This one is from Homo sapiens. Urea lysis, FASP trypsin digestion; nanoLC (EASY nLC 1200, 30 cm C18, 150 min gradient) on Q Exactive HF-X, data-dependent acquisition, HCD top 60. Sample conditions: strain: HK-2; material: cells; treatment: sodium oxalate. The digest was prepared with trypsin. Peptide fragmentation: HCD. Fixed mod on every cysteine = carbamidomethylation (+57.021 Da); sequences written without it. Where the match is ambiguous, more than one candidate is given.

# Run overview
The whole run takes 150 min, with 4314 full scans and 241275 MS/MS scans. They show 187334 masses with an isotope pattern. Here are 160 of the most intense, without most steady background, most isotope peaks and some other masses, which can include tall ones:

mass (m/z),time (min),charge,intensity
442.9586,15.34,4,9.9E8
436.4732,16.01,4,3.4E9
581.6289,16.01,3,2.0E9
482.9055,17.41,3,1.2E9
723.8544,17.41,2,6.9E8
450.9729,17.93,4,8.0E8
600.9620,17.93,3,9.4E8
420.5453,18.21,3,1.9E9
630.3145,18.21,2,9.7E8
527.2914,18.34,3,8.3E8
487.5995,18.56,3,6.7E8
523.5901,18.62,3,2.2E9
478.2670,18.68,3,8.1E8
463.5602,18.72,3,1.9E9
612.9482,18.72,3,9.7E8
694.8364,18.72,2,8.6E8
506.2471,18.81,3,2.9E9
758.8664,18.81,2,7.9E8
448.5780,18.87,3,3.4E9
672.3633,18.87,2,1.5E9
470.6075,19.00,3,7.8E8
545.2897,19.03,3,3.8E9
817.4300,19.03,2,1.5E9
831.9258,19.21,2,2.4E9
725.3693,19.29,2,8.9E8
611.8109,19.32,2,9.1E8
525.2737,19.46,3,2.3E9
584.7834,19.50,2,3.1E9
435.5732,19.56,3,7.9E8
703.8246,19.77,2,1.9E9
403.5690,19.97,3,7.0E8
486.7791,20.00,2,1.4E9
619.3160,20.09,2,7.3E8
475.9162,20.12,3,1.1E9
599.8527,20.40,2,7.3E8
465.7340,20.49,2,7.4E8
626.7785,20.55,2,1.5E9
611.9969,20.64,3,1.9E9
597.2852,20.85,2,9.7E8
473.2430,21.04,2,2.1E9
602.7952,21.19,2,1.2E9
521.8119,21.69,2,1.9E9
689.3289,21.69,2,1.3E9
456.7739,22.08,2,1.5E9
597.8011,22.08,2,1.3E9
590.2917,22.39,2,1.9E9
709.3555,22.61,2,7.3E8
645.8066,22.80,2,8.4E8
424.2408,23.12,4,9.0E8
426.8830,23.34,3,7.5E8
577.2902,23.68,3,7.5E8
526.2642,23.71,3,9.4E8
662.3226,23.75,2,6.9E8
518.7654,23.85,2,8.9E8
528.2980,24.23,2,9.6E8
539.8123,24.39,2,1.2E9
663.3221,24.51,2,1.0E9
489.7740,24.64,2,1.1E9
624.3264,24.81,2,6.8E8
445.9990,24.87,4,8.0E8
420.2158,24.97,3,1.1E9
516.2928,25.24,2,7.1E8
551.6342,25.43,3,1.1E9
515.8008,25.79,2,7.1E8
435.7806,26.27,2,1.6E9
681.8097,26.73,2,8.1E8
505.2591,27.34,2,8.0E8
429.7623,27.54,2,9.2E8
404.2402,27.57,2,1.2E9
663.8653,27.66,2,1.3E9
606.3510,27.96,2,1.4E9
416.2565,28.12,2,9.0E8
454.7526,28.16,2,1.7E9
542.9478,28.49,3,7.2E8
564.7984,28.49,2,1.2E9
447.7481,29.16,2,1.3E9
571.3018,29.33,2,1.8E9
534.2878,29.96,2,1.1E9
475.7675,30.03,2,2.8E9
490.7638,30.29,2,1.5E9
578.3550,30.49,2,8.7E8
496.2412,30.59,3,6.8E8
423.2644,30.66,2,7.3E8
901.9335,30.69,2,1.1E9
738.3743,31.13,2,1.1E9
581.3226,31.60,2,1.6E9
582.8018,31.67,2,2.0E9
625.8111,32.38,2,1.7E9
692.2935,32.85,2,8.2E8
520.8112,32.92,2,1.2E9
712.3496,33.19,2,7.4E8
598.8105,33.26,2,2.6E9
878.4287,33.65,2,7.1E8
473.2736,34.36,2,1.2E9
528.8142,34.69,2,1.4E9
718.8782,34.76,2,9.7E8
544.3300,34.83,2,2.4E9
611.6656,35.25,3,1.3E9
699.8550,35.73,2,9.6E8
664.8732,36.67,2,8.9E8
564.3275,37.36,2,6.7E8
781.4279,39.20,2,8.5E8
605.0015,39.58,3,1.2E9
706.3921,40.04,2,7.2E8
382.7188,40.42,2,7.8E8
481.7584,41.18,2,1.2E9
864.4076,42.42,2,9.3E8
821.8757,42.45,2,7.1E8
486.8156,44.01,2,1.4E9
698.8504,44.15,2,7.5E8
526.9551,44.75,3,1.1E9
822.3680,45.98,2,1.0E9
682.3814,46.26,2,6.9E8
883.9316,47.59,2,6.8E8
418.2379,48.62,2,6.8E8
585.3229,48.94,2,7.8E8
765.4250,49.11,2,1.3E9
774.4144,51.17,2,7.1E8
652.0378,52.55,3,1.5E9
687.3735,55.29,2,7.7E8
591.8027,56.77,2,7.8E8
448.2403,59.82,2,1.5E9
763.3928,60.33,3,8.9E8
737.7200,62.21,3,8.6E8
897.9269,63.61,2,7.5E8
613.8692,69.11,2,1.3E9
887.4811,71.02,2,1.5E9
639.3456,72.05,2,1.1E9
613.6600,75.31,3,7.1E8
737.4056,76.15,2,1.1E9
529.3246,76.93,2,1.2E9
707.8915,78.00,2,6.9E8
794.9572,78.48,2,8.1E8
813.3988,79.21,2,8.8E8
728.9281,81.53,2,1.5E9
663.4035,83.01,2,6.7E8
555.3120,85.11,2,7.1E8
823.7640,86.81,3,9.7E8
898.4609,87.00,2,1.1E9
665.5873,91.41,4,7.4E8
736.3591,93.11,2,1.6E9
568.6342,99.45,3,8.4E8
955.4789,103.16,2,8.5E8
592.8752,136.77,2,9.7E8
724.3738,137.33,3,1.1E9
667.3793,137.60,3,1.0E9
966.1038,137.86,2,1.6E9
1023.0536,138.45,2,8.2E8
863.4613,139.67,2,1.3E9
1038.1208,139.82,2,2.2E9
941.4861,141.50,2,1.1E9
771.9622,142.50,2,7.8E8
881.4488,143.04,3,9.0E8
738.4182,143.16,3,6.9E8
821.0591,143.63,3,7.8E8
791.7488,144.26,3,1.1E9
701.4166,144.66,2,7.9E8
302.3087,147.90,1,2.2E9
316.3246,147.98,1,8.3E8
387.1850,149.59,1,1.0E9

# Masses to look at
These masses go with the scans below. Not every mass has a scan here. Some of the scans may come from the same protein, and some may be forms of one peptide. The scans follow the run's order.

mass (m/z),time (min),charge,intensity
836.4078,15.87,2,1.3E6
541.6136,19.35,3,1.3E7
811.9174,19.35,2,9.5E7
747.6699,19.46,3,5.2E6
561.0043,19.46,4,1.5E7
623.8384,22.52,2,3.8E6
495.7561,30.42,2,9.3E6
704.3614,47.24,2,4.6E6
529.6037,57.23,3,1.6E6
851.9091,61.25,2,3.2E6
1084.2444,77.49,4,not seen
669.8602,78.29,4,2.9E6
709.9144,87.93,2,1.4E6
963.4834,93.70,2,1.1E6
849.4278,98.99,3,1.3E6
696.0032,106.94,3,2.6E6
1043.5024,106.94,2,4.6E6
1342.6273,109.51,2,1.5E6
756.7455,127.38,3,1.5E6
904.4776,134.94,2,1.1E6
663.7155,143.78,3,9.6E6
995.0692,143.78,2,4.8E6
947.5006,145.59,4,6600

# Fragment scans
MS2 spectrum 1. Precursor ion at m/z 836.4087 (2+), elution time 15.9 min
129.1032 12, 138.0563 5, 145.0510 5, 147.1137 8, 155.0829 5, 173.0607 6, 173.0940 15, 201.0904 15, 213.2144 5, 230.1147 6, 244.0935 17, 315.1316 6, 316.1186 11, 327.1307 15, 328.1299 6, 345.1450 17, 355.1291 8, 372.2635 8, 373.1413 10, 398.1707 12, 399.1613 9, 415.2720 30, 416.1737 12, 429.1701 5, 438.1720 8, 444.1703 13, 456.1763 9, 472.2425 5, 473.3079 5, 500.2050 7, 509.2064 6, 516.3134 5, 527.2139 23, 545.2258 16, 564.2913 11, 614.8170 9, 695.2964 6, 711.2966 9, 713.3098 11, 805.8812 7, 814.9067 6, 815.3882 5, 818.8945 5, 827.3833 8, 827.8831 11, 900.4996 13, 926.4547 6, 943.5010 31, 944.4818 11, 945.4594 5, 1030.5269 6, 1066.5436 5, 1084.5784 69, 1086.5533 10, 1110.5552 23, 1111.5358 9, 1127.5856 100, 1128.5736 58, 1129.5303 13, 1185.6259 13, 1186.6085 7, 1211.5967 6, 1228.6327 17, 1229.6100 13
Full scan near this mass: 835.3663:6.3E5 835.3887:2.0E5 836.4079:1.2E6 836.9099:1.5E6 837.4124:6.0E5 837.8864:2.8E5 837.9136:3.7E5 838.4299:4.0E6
Peptide matches:
#1 AEDGATPSPSNETPK[Carbamyl]K, probability 0.85
Matched peaks: 147.1137 = y1, 415.2720 = y3, 516.3134 = y4, 943.5010 = y8, 472.2425 = y8++, 1030.5269 = y9, 1127.5856 = y10, 564.2913 = y10++, 1228.6327 = y11, 614.8170 = y11++, 201.0904 = b2, 316.1186 = b3, 373.1413 = b4, 444.1703 = b5, 545.2258 = b6, 129.1032 = y1-H2O, 926.4547 = y8-NH3, 1110.5552 = y10-NH3, 1211.5967 = y11-NH3, 355.1291 = b4-H2O, 527.2139 = b6-H2O, 711.2966 = b8-H2O, 173.0940 = a2, 345.1450 = a4, 827.3833 = parent-H2O++, 827.8831 = parent-NH3++, 230.1147 = int. GAT, 244.0935 = int. NE

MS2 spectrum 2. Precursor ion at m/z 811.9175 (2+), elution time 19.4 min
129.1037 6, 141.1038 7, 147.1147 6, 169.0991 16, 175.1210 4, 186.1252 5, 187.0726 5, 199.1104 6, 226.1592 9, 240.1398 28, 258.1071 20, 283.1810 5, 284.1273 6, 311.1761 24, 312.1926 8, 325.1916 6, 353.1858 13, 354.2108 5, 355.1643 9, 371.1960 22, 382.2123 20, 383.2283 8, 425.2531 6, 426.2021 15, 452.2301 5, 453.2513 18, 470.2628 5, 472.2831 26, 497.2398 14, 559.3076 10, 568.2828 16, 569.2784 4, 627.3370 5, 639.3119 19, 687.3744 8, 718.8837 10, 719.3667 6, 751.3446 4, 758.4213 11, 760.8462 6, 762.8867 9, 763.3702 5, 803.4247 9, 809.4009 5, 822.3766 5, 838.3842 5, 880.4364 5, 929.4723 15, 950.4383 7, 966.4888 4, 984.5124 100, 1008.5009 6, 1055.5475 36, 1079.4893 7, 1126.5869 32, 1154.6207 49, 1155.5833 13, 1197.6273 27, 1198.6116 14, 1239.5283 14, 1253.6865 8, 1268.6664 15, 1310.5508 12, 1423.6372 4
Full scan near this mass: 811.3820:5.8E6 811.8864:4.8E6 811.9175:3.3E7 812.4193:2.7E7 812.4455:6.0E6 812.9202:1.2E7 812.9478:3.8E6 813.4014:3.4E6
Peptide matches:
#1 GEPAAAAAPEAGASPVEK, probability 0.99
Matched peaks: 147.1147 = y1, 472.2831 = y4, 559.3076 = y5, 687.3744 = y7, 758.4213 = y8, 984.5124 = y10, 1055.5475 = y11, 1126.5869 = y12, 1197.6273 = y13, 1268.6664 = y14, 718.8837 = y16++, 187.0726 = b2, 284.1273 = b3, 355.1643 = b4, 426.2021 = b5, 497.2398 = b6, 568.2828 = b7, 639.3119 = b8, 129.1037 = y1-H2O, 966.4888 = y10-H2O, 141.1038 = int. PA-CO, 169.0991 = int. PA, 311.1761 = int. PAAA, 382.2123 = int. PAAAA, 453.2513 = int. PAAAAA

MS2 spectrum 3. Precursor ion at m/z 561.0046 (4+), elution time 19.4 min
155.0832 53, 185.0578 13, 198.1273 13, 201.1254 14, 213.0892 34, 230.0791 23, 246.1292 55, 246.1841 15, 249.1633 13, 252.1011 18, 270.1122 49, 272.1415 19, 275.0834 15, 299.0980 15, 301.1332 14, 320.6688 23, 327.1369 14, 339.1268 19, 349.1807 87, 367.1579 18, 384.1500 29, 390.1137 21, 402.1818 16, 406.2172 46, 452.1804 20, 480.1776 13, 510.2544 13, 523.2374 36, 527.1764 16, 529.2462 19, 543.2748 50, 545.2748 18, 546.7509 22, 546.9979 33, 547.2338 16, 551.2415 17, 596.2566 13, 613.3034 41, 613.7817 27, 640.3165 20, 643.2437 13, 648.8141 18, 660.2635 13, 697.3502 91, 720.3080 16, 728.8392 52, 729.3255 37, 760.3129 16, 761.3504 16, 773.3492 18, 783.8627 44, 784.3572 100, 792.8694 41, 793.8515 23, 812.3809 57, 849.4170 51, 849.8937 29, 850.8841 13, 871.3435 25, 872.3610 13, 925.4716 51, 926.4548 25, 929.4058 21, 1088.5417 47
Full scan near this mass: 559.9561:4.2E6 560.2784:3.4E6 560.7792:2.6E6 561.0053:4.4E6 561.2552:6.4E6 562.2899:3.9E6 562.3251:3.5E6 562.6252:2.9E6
Peptide matches:
#1 GPDNCIQCAHYIDGPHCVK, probability 0.99
Matched peaks: 246.1841 = y2, 406.2172 = y3, 543.2748 = y4, 272.1415 = y4++, 640.3165 = y5, 320.6688 = y5++, 697.3502 = y6, 349.1807 = y6++, 812.3809 = y7, 925.4716 = y8, 1088.5417 = y9, 613.3034 = y10++, 648.8141 = y11++, 728.8392 = y12++, 792.8694 = y13++, 849.4170 = y14++, 929.4058 = y15++, 546.7509 = y18++++, 155.0832 = b2, 270.1122 = b3, 384.1500 = b4, 720.3080 = y12-NH3++, 783.8627 = y13-H2O++, 784.3572 = y13-NH3++, 252.1011 = b3-H2O, 213.0892 = int. PD, 230.0791 = int. DN, 275.0834 = int. NC, 301.1332 = int. HY, 390.1137 = int. DNC, 402.1818 = int. CIQ, 529.2462 = int. HYID, 546.9979 = y18++++ 13C

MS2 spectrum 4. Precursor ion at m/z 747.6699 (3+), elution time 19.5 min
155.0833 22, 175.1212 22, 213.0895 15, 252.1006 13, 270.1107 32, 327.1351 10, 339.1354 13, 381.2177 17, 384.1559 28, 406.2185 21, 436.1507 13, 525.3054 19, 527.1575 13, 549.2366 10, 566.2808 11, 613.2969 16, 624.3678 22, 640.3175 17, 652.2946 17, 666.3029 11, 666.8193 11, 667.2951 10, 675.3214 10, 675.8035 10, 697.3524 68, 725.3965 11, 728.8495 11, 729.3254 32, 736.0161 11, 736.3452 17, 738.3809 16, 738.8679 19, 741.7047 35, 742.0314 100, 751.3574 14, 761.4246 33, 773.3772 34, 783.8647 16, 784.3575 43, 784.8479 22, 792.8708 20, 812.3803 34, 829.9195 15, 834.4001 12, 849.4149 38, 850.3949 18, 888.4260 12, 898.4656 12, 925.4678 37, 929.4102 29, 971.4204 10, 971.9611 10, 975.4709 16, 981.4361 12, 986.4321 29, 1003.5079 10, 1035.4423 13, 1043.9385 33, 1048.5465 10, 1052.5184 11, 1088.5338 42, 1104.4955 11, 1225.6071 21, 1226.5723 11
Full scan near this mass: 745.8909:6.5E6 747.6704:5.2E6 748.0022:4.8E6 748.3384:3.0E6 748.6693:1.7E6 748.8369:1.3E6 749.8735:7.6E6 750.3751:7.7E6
Same neutral mass as scan 3, in a different charge state and at about the same time. The peaks in common include that scan's y6, y7, y8, y9, y10++, y13++, y14++ and y15++.
Peptide matches:
#1 GPDNCIQCAHYIDGPHCVK, probability 0.99
Matched peaks: 406.2185 = y3, 640.3175 = y5, 697.3524 = y6, 812.3803 = y7, 925.4678 = y8, 1088.5338 = y9, 1225.6071 = y10, 613.2969 = y10++, 792.8708 = y13++, 849.4149 = y14++, 929.4102 = y15++, 986.4321 = y16++, 1043.9385 = y17++, 155.0833 = b2, 270.1107 = b3, 384.1559 = b4, 783.8647 = y13-H2O++, 784.3575 = y13-NH3++, 1035.4423 = y17-NH3++, 252.1006 = b3-H2O, 527.1575 = b5-NH3, 213.0895 = int. PD, 327.1351 = int. PDN

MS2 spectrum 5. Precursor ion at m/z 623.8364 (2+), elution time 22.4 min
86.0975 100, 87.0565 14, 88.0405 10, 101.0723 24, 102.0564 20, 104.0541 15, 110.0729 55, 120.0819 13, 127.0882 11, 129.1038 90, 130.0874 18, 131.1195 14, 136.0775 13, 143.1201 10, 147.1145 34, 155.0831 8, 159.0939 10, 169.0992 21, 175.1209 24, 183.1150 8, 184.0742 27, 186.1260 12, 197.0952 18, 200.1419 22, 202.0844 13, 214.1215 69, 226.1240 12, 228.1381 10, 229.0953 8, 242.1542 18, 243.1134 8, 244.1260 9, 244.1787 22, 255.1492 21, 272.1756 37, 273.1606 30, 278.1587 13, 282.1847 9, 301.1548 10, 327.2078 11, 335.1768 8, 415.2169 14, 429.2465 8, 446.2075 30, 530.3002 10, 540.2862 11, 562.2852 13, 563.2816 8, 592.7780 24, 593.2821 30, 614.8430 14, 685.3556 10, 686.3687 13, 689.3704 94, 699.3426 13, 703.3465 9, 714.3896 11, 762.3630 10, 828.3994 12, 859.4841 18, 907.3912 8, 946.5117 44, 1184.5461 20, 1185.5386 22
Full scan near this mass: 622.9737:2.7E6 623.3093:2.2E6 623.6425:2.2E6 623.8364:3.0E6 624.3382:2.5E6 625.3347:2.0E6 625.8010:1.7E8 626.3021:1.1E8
Peptide matches:
#1 GSGVSGIPYGQPK, probability 0.99
Matched peaks: 147.1145 = y1, 429.2465 = y4, 689.3704 = y6, 859.4841 = y8, 946.5117 = y9, 202.0844 = b3, 301.1548 = b4, 129.1038 = y1-H2O, 130.0874 = y1-NH3, 184.0742 = b3-H2O, 540.2862 = b7-H2O, 273.1606 = a4, 446.2075 = int. PYGQ, 86.0975 = L/I immonium, 101.0723 = Q immonium, 136.0775 = Y immonium

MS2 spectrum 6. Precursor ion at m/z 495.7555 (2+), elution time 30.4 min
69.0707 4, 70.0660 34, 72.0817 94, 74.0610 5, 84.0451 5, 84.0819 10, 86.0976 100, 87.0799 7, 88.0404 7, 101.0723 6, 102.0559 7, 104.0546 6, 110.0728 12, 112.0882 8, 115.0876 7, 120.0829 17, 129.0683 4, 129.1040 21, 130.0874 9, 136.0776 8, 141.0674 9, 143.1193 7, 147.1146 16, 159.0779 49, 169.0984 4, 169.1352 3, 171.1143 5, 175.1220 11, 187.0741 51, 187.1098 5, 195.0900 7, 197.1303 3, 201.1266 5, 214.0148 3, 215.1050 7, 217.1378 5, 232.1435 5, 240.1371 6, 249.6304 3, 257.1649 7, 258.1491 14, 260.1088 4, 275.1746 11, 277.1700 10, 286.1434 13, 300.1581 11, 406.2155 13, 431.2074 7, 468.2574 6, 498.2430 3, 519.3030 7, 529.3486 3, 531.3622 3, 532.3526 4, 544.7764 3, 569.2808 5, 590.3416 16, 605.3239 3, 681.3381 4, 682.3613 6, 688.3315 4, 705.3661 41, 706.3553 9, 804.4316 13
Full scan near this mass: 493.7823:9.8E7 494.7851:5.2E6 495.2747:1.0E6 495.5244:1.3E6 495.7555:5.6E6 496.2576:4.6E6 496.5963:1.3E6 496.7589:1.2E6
Peptide matches:
#1 DAVDALMQK, probability 0.99
Matched peaks: 147.1146 = y1, 275.1746 = y2, 406.2155 = y3, 519.3030 = y4, 590.3416 = y5, 705.3661 = y6, 804.4316 = y7, 187.0741 = b2, 286.1434 = b3, 129.1040 = y1-H2O, 130.0874 = y1-NH3, 257.1649 = y2-H2O, 88.0404 = a1, 159.0779 = a2, 258.1491 = a3, 143.1193 = int. AV-CO, 171.1143 = int. AV, 187.1098 = int. VD-CO, 215.1050 = int. VD, 260.1088 = int. MQ, 300.1581 = int. DAL, 72.0817 = V immonium, 84.0451 = Q-NH3 immonium, 84.0819 = K-NH3 immonium, 86.0976 = L/I immonium, 101.0723 = Q immonium, 104.0546 = M immonium

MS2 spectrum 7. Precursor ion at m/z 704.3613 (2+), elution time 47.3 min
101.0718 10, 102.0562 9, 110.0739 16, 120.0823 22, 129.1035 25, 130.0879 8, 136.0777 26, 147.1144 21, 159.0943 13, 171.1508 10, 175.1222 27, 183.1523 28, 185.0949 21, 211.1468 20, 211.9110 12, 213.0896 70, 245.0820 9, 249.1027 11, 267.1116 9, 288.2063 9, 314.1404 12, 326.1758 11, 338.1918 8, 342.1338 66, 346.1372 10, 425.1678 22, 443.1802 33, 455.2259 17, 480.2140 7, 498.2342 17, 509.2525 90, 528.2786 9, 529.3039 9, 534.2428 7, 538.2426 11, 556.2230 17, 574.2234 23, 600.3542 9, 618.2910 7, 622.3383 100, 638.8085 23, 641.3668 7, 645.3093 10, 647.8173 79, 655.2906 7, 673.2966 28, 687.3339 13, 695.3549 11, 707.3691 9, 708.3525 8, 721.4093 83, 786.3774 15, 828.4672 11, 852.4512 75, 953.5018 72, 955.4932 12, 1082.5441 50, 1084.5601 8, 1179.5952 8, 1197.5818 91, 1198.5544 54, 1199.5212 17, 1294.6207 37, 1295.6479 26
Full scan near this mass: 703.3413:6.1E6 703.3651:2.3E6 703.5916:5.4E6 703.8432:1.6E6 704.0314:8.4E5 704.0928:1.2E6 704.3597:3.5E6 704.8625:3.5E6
Peptide matches:
#1 IPDETMVIGNYR, probability 0.99
Matched peaks: 175.1222 = y1, 509.2525 = y4, 622.3383 = y5, 721.4093 = y6, 852.4512 = y7, 953.5018 = y8, 1082.5441 = y9, 1197.5818 = y10, 1294.6207 = y11, 647.8173 = y11++, 211.1468 = b2, 326.1758 = b3, 786.3774 = b7, 638.8085 = y11-H2O++, 183.1523 = a2, 695.3549 = parent-H2O++, 185.0949 = int. PD-CO, 213.0896 = int. PD, 245.0820 = int. DE, 342.1338 = int. PDE, 443.1802 = int. PDET, 574.2234 = int. PDETM, 673.2966 = int. PDETMV, 102.0562 = E immonium, 136.0777 = Y immonium

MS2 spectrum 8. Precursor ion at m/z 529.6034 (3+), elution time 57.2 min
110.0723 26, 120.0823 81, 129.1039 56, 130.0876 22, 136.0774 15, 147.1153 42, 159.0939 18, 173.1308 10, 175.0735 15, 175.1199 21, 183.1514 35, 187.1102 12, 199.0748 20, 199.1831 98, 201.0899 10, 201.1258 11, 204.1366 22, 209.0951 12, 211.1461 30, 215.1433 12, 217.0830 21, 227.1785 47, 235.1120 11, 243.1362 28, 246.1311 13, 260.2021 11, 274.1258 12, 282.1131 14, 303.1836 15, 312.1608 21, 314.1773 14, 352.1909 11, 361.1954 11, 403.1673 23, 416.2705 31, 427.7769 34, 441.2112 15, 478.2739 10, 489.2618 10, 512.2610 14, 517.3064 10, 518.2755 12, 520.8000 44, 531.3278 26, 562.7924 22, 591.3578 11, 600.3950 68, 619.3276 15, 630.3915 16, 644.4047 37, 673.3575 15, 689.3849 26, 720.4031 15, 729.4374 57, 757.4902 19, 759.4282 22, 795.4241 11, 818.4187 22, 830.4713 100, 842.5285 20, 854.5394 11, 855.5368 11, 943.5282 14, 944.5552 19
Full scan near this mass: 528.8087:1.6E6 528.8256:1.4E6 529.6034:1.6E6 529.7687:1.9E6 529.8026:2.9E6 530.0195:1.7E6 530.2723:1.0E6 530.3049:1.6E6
Peptide matches:
#1 NPALCNVESIQWR, probability 0.55
Matched peaks: 175.1199 = y1, 361.1954 = y2, 489.2618 = y3, 689.3849 = y5, 818.4187 = y6, 159.0939 = W immonium

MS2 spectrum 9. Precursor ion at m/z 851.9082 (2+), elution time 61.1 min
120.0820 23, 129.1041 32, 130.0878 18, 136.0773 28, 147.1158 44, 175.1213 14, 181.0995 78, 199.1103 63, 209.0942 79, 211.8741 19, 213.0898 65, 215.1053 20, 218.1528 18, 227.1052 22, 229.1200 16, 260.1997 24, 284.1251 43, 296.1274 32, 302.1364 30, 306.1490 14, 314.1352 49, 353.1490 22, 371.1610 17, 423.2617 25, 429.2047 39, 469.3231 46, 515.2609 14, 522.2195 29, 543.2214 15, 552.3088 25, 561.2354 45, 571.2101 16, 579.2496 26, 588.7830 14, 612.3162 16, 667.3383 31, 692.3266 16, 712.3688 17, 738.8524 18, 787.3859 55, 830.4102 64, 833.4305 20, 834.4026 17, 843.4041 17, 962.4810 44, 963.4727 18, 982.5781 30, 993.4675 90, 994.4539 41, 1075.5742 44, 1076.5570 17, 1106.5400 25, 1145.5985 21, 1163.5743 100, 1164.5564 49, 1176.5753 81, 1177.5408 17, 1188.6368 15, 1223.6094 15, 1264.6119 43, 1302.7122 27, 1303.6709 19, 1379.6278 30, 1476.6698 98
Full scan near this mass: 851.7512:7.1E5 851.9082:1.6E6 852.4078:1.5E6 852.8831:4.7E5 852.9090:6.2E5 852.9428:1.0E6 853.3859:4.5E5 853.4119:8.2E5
Peptide matches:
#1 EPPDTGLYYDEYLK, probability 0.99
Matched peaks: 147.1158 = y1, 260.1997 = y2, 423.2617 = y3, 552.3088 = y4, 667.3383 = y5, 830.4102 = y6, 993.4675 = y7, 1106.5400 = y8, 1163.5743 = y9, 1264.6119 = y10, 1379.6278 = y11, 738.8524 = y12++, 787.3859 = y13++, 227.1052 = b2, 129.1041 = y1-H2O, 130.0878 = y1-NH3, 209.0942 = b2-H2O, 306.1490 = b3-H2O, 522.2195 = b5-H2O, 579.2496 = b6-H2O, 692.3266 = b7-H2O, 199.1103 = a2, 843.4041 = parent-NH3++, 296.1274 = int. PDT-H2O, 314.1352 = int. PDT, 371.1610 = int. PDTG, 571.2101 = int. YYDE, 136.0773 = Y immonium

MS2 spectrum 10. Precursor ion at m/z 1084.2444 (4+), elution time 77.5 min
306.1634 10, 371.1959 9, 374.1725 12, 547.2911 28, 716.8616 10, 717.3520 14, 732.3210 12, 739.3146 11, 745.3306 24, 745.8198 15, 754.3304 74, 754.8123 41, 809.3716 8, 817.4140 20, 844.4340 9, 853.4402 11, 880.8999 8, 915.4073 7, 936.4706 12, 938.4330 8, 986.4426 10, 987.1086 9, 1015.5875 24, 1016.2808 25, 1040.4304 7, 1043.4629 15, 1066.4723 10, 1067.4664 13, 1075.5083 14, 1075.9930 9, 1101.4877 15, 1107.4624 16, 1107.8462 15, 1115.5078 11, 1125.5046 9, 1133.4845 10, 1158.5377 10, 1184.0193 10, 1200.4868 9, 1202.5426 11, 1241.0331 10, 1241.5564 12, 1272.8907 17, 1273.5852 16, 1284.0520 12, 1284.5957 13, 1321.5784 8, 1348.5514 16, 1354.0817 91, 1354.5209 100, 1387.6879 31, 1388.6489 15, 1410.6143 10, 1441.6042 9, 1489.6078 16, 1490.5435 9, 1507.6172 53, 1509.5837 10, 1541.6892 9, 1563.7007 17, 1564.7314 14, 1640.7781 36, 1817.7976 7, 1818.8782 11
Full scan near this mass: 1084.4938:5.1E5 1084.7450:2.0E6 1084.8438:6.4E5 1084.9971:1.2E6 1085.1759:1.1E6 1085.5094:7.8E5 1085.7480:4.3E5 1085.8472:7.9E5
Peptide matches:
#1 FQPFESYDSRPCLPEHNPYRPSYSYDYEFDLGSDR, probability 0.60
Matched peaks: 547.2911 = y5, 809.3716 = y7, 938.4330 = y8, 1101.4877 = y9, 1115.5078 = y18++, 1241.0331 = y20++, 1354.0817 = y22++, 1410.6143 = y23++

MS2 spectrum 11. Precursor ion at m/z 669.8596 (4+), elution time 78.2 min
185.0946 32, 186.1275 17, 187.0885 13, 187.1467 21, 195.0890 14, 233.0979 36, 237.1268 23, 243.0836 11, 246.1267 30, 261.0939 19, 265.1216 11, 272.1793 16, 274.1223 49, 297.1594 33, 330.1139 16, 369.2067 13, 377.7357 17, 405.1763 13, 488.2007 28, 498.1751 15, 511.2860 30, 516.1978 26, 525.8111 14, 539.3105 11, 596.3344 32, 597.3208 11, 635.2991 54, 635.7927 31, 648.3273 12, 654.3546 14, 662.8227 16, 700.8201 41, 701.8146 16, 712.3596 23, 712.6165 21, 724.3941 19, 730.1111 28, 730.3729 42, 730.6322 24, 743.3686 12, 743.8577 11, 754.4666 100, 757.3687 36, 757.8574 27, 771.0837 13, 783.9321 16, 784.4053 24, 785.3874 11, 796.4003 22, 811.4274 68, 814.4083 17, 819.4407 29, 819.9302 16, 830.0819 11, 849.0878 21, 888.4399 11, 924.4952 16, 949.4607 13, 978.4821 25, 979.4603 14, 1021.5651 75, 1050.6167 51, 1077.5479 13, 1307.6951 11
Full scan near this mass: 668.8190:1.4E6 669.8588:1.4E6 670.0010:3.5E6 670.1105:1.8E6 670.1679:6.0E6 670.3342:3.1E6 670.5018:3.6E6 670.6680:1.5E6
Peptide matches:
#1 KIEAAHCLACDMLIPAQPQLLQR, probability 0.60
Matched peaks: 754.4666 = y6, 377.7357 = y6++, 1050.6167 = y9, 525.8111 = y9++, 635.2991 = b11++, 700.8201 = b12++, 757.3687 = b13++

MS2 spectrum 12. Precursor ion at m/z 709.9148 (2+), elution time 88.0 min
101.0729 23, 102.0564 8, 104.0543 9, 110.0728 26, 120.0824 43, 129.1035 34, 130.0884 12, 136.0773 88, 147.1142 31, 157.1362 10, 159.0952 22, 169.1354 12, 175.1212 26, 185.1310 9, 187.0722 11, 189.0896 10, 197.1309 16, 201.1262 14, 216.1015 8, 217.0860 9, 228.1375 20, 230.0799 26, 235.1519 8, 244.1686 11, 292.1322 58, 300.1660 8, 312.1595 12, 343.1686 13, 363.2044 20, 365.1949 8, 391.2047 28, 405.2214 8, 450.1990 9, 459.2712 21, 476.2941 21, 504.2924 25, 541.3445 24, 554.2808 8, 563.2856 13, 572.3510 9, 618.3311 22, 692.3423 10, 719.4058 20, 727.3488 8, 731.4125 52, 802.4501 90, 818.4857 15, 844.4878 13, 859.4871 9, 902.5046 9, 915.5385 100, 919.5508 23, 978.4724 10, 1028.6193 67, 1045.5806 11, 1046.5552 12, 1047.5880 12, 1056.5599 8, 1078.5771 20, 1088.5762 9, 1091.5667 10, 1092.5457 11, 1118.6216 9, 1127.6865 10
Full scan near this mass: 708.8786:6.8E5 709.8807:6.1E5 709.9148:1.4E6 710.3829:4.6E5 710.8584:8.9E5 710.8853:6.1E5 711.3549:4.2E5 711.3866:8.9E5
Peptide matches:
#1 AGYVLIALNTVER, probability 0.99
Matched peaks: 175.1212 = y1, 618.3311 = y5, 731.4125 = y6, 802.4501 = y7, 1028.6193 = y9, 1127.6865 = y10, 292.1322 = b3, 391.2047 = b4, 504.2924 = b5, 915.5385 = b9, 101.0729 = a2, 363.2044 = a4, 476.2941 = a5, 157.1362 = int. IA-CO, 185.1310 = int. IA, 201.1262 = int. TV, 216.1015 = int. NT, 228.1375 = int. LN, 102.0564 = E immonium, 136.0773 = Y immonium

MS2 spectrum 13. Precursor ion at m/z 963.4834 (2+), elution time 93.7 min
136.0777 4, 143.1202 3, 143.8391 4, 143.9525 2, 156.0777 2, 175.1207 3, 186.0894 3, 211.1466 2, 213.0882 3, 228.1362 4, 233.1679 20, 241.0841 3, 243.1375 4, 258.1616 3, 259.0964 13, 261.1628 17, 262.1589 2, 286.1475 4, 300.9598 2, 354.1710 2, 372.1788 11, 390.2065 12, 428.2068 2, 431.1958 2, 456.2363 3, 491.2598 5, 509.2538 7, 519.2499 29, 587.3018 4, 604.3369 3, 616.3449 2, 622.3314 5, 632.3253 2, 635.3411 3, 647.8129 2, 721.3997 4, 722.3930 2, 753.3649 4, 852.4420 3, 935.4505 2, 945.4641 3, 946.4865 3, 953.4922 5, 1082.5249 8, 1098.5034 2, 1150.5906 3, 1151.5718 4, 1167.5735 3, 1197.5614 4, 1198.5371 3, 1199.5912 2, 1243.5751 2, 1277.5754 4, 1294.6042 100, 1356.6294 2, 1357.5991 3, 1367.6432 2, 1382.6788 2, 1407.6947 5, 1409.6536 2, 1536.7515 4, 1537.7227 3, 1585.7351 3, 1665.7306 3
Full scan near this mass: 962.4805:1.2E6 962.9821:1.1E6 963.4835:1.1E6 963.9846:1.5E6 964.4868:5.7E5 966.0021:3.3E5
Relative to scan 7, this peptide measures about 518.24 Da heavier. Recurring here: scan 7's y5, y6, y7, y8, y9, y10, y11 and y11++.
Peptide matches:
#1 FIEEIPDETMVIGNYR, probability 0.99
Matched peaks: 175.1207 = y1, 509.2538 = y4, 622.3314 = y5, 721.3997 = y6, 852.4420 = y7, 953.4922 = y8, 1082.5249 = y9, 1197.5614 = y10, 1294.6042 = y11, 647.8129 = y11++, 1407.6947 = y12, 1536.7515 = y13, 261.1628 = b2, 390.2065 = b3, 519.2499 = b4, 632.3253 = b5, 1277.5754 = y11-NH3, 233.1679 = a2, 604.3369 = a5, 211.1466 = int. IP, 213.0882 = int. PD, 372.1788 = int. IEE, 136.0777 = Y immonium

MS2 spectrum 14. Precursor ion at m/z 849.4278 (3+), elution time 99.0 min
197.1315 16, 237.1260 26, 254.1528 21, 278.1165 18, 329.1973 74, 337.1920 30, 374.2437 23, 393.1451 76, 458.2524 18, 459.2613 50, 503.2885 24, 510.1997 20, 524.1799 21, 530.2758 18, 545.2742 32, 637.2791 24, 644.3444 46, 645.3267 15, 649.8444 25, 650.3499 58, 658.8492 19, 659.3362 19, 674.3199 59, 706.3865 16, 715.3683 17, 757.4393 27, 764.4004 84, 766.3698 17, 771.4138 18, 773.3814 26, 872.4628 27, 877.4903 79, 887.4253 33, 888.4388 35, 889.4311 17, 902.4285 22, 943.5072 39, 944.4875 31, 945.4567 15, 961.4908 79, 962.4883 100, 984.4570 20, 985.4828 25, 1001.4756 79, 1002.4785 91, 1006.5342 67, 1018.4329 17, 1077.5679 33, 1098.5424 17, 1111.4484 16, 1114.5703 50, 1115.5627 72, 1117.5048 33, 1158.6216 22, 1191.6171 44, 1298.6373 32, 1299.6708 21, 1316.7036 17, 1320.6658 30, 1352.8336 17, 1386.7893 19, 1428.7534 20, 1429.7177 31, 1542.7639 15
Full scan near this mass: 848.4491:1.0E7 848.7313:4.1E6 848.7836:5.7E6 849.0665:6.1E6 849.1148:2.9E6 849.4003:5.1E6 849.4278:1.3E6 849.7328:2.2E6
Peptide matches:
#1 AEAMQEASEAVPSGMLSVLGQPQSK selected as M+1, probability 0.60
Matched peaks: 459.2613 = y4, 644.3444 = y6, 757.4393 = y7, 943.5072 = y9, 1428.7534 = y14, 764.4004 = y15++, 1018.4329 = b10, 1117.5048 = b11, 706.3865 = y14-NH3++

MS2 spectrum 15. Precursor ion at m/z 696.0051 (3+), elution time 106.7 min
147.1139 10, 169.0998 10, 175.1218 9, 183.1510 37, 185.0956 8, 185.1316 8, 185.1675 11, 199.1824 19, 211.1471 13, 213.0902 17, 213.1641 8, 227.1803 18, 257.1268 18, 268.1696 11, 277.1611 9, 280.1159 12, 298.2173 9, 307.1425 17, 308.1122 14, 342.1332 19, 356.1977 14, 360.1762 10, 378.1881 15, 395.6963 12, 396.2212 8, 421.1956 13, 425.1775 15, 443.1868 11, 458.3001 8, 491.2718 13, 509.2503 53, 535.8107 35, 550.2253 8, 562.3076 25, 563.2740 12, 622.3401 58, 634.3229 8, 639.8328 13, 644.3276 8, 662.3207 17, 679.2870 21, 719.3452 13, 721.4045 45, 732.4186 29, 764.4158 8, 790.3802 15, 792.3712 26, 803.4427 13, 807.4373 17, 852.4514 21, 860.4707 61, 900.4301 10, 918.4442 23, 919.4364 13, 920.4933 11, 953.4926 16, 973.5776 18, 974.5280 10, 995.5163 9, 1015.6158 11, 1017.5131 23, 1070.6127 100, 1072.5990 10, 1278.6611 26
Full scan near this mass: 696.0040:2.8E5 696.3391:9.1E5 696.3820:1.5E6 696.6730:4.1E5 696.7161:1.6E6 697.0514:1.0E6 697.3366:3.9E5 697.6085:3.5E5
Compared with scan 13, the neutral mass is about 160.04 Da heavier. Recurring here: that scan's y1, y4, y5, y6, y7 and y8. Moved by the same mass: scan 13's b2 to 421.1956 (b3 here), b4 to 679.2870 (b5 here), b5 to 792.3712 (b6 here).
Peptide matches:
#1 CFIEEIPDETMVIGNYR, probability 0.99
Matched peaks: 175.1218 = y1, 509.2503 = y4, 622.3401 = y5, 721.4045 = y6, 852.4514 = y7, 953.4926 = y8, 308.1122 = b2, 421.1956 = b3, 679.2870 = b5, 792.3712 = b6, 280.1159 = a2, 342.1332 = int. PDE, 443.1868 = int. PDET

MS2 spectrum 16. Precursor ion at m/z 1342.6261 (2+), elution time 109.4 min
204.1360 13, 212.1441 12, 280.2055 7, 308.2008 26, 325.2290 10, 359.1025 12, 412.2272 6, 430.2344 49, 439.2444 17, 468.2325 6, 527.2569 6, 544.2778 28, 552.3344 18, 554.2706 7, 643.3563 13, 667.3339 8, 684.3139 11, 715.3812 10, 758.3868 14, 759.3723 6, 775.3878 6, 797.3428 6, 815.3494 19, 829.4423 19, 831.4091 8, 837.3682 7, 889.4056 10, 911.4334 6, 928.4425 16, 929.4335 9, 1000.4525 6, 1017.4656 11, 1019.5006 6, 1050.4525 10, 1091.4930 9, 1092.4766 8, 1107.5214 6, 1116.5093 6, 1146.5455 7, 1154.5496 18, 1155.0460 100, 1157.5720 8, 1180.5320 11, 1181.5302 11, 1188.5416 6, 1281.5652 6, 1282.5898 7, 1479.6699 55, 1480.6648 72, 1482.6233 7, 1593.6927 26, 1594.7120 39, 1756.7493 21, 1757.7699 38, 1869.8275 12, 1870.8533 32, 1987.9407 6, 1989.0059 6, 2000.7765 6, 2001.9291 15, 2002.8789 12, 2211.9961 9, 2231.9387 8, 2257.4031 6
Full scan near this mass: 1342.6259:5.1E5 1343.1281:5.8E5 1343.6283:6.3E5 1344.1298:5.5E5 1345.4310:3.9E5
Peptide matches:
#1 DTCPPLMLYNPTTYQMDVNPEGK, probability 0.99
Matched peaks: 204.1360 = y2, 430.2344 = y4, 544.2778 = y5, 889.4056 = y8, 1017.4656 = y9, 1180.5320 = y10, 1281.5652 = y11, 1479.6699 = y13, 1593.6927 = y14, 1154.5496 = y20++, 684.3139 = b6, 815.3494 = b7, 928.4425 = b8, 1091.4930 = b9, 412.2272 = y4-H2O, 1000.4525 = y9-NH3, 359.1025 = b3-H2O, 797.3428 = b7-H2O, 715.3812 = int. PPLMLY, 1181.5302 = y10 13C, 1480.6648 = y13 13C

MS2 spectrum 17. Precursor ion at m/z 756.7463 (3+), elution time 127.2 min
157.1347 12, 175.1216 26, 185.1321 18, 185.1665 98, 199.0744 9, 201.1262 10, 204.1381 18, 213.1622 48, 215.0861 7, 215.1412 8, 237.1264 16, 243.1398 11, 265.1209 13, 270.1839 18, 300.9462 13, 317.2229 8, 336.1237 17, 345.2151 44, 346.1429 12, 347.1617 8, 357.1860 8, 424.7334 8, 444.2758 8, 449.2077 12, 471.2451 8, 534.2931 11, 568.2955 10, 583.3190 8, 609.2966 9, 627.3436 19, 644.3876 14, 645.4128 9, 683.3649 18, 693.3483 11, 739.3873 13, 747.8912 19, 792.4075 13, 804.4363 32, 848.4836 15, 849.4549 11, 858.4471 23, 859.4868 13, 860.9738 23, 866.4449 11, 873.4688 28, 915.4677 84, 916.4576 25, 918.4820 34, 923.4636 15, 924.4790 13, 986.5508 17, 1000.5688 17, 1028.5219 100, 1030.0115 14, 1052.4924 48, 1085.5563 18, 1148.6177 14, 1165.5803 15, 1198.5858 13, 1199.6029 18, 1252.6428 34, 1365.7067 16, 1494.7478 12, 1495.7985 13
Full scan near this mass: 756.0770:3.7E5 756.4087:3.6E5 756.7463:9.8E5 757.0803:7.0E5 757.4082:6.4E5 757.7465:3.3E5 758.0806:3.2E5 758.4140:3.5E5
Peptide matches:
#1 VLGYDLLELSLHGPQETLDR, probability 0.99
Matched peaks: 175.1216 = y1, 858.4471 = y7, 915.4677 = y8, 1052.4924 = y9, 1165.5803 = y10, 583.3190 = y10++, 1252.6428 = y11, 1365.7067 = y12, 683.3649 = y12++, 1494.7478 = y13, 747.8912 = y13++, 804.4363 = y14++, 860.9738 = y15++, 918.4820 = y16++, 1028.5219 = y18++, 213.1622 = b2, 270.1839 = b3, 739.3873 = y13-NH3++, 924.4790 = b17-H2O++, 185.1665 = a2, 201.1262 = int. LS, 215.1412 = int. TL, 336.1237 = int. GYD, 449.2077 = int. LGYD

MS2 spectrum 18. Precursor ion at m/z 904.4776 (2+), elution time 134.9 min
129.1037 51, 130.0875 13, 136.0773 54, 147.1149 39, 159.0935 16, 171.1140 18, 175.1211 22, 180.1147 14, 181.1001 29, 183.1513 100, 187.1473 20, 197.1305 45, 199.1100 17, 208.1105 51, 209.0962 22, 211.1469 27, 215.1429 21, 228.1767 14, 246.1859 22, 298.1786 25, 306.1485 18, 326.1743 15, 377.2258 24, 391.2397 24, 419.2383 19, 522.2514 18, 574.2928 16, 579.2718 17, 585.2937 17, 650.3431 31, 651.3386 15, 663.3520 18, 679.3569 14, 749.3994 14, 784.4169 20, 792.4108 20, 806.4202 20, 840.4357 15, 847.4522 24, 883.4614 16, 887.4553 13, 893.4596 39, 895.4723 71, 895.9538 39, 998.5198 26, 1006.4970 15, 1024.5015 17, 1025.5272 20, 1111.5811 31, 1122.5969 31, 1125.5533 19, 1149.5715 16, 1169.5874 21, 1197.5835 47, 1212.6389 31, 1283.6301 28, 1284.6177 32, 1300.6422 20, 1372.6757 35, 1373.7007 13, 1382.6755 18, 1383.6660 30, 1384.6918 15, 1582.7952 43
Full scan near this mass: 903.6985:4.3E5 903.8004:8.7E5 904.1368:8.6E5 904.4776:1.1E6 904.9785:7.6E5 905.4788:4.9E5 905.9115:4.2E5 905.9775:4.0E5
Peptide matches:
#1 QPPICTIDVYMIMVK, probability 0.99
Matched peaks: 147.1149 = y1, 246.1859 = y2, 377.2258 = y3, 784.4169 = y6, 883.4614 = y7, 998.5198 = y8, 1111.5811 = y9, 1212.6389 = y10, 1372.6757 = y11, 1582.7952 = y13, 840.4357 = y14++, 1024.5015 = b9, 129.1037 = y1-H2O, 130.0875 = y1-NH3, 208.1105 = b2-H2O, 209.0962 = b2-NH3, 306.1485 = b3-NH3, 419.2383 = b4-NH3, 579.2718 = b5-NH3, 792.4108 = b7-H2O, 1006.4970 = b9-H2O, 1169.5874 = b10-H2O, 895.4723 = parent-H2O++, 895.9538 = parent-NH3++, 136.0773 = Y immonium

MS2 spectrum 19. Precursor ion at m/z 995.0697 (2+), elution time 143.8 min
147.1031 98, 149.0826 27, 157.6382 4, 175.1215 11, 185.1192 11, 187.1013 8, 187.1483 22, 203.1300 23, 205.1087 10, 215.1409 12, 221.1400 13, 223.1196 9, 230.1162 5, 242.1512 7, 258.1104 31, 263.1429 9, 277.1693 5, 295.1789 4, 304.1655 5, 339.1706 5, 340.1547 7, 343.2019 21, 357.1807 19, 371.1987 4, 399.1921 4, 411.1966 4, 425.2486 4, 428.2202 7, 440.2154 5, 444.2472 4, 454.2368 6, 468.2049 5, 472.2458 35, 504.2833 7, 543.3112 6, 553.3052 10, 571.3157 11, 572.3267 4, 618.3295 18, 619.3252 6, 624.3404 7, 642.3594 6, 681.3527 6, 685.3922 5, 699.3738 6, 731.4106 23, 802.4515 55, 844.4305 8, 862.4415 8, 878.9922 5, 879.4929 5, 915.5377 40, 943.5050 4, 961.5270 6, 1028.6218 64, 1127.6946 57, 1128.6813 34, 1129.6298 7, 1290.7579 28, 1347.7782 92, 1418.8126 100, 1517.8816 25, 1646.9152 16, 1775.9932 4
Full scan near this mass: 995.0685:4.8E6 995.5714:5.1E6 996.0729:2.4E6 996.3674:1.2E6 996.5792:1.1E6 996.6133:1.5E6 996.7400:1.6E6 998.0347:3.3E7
Compared with scan 12, this peptide measures about 570.31 Da heavier. The peaks in common include that scan's y1, y5, y6, y7, y9 and y10. Moved by the same mass: that scan's b3 to 862.4415 (b8 here).
Peptide matches:
#1 TIQEVAGYVLIALNTVER, probability 0.99
Matched peaks: 175.1215 = y1, 304.1655 = y2, 504.2833 = y4, 618.3295 = y5, 731.4106 = y6, 802.4515 = y7, 915.5377 = y8, 1028.6218 = y9, 1127.6946 = y10, 1290.7579 = y11, 1347.7782 = y12, 1418.8126 = y13, 1517.8816 = y14, 215.1409 = b2, 343.2019 = b3, 472.2458 = b4, 571.3157 = b5, 642.3594 = b6, 699.3738 = b7, 862.4415 = b8, 878.9922 = y16-H2O++, 879.4929 = y16-NH3++, 454.2368 = b4-H2O, 553.3052 = b5-H2O, 624.3404 = b6-H2O, 844.4305 = b8-H2O, 943.5050 = b9-H2O, 187.1483 = a2, 444.2472 = a4, 230.1162 = int. QE-CO, 242.1512 = int. IQ, 258.1104 = int. QE, 263.1429 = int. YV, 339.1706 = int. QEV-H2O, 357.1807 = int. QEV, 371.1987 = int. IQE, 428.2202 = int. QEVA

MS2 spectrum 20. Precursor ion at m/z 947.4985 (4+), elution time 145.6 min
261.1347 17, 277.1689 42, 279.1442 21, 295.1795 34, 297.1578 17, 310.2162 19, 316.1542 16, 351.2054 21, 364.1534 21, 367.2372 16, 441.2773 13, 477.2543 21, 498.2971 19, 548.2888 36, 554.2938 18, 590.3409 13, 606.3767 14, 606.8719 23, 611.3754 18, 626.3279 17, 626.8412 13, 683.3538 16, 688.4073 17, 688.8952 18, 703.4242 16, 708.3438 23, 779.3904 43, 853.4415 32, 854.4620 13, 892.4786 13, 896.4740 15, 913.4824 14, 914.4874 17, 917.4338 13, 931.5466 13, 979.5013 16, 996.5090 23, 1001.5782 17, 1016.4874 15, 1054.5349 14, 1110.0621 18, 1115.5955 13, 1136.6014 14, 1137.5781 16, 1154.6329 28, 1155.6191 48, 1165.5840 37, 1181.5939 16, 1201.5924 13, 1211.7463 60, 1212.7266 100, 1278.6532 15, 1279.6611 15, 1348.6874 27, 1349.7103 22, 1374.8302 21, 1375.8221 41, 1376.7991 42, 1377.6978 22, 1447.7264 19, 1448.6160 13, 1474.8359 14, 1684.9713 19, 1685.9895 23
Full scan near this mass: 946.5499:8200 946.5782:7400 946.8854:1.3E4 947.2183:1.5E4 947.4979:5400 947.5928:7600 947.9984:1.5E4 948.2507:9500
Peptide matches:
#1 DVTFDPELVDPVVAAGAVVTSSGIVFFSNPAHPEFR, probability 0.90
Matched peaks: 548.2888 = y4, 853.4415 = y7, 1201.5924 = y10, 1447.7264 = y12, 996.5090 = y18++, 1110.0621 = y21++, 316.1542 = b3, 917.4338 = b8, 1136.6014 = y22-H2O++, 1377.6978 = y27-NH3++

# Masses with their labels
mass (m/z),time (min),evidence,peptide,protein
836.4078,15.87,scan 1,AEDGATPSPSNETPK[Carbamyl]K,MARCKS
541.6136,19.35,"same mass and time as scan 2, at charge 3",GEPAAAAAPEAGASPVEK,MARCKS
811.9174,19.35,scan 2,GEPAAAAAPEAGASPVEK,MARCKS
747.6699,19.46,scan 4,GPDNCIQCAHYIDGPHCVK,EGFR
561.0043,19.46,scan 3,GPDNCIQCAHYIDGPHCVK,EGFR
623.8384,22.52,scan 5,GSGVSGIPYGQPK,NEU1
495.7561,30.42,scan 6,DAVDALMQK,RANGAP1
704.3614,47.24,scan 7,IPDETMVIGNYR,TMED9 (or a close relative)
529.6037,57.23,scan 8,NPALCNVESIQWR (uncertain),"EGFR, if the peptide is right"
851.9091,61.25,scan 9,EPPDTGLYYDEYLK,NUCB2
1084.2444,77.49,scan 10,FQPFESYDSRPCLPEHNPYRPSYSYDYEFDLGSDR (uncertain),"AKAP8, if the peptide is right"
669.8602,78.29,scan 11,KIEAAHCLACDMLIPAQPQLLQR (uncertain),"AKAP8, if the peptide is right"
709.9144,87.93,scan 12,AGYVLIALNTVER,EGFR
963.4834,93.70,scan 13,FIEEIPDETMVIGNYR,TMED9 (or a close relative)
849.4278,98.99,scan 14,AEAMQEASEAVPSGMLSVLGQPQSK selected as M+1 (uncertain),"MCAT, if the peptide is right"
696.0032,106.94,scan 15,CFIEEIPDETMVIGNYR,TMED9 (or a close relative)
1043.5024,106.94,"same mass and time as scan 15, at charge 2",CFIEEIPDETMVIGNYR,TMED9 (or a close relative)
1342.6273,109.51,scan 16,DTCPPLMLYNPTTYQMDVNPEGK,EGFR
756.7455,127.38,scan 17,VLGYDLLELSLHGPQETLDR,MCAT
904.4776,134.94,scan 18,QPPICTIDVYMIMVK,EGFR (or a close relative)
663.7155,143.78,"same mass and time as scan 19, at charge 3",TIQEVAGYVLIALNTVER,EGFR
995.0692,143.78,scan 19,TIQEVAGYVLIALNTVER,EGFR
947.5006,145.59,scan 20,DVTFDPELVDPVVAAGAVVTSSGIVFFSNPAHPEFR,NEU1

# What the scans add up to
- Scans 1 and 2: 2 peptides of Myristoylated alanine-rich C-kinase substrate (MARCKS, P29966). These scans cover residues 88-105 and 138-153 of its 332 residues.
- Scans 3, 4, 12, 16, 18 and 19: 5 peptides of Epidermal growth factor receptor (EGFR, P00533). These scans cover residues 81-98, 262-284, 575-593 and 935-949 of its 1210 residues. 1 of the peptides could also come from a close relative. Scan 8 may belong here too.
- Scans 5 and 20: 2 peptides of Sialidase-1 (NEU1, Q99519). These scans cover residues 243-255 and 306-341 of its 415 residues.
- Scans 7, 13 and 15: 3 peptides of Transmembrane emp24 domain-containing protein 9 (TMED9, Q9BVK6). These scans cover residues 49-65 of its 235 residues. Each could also come from a close relative.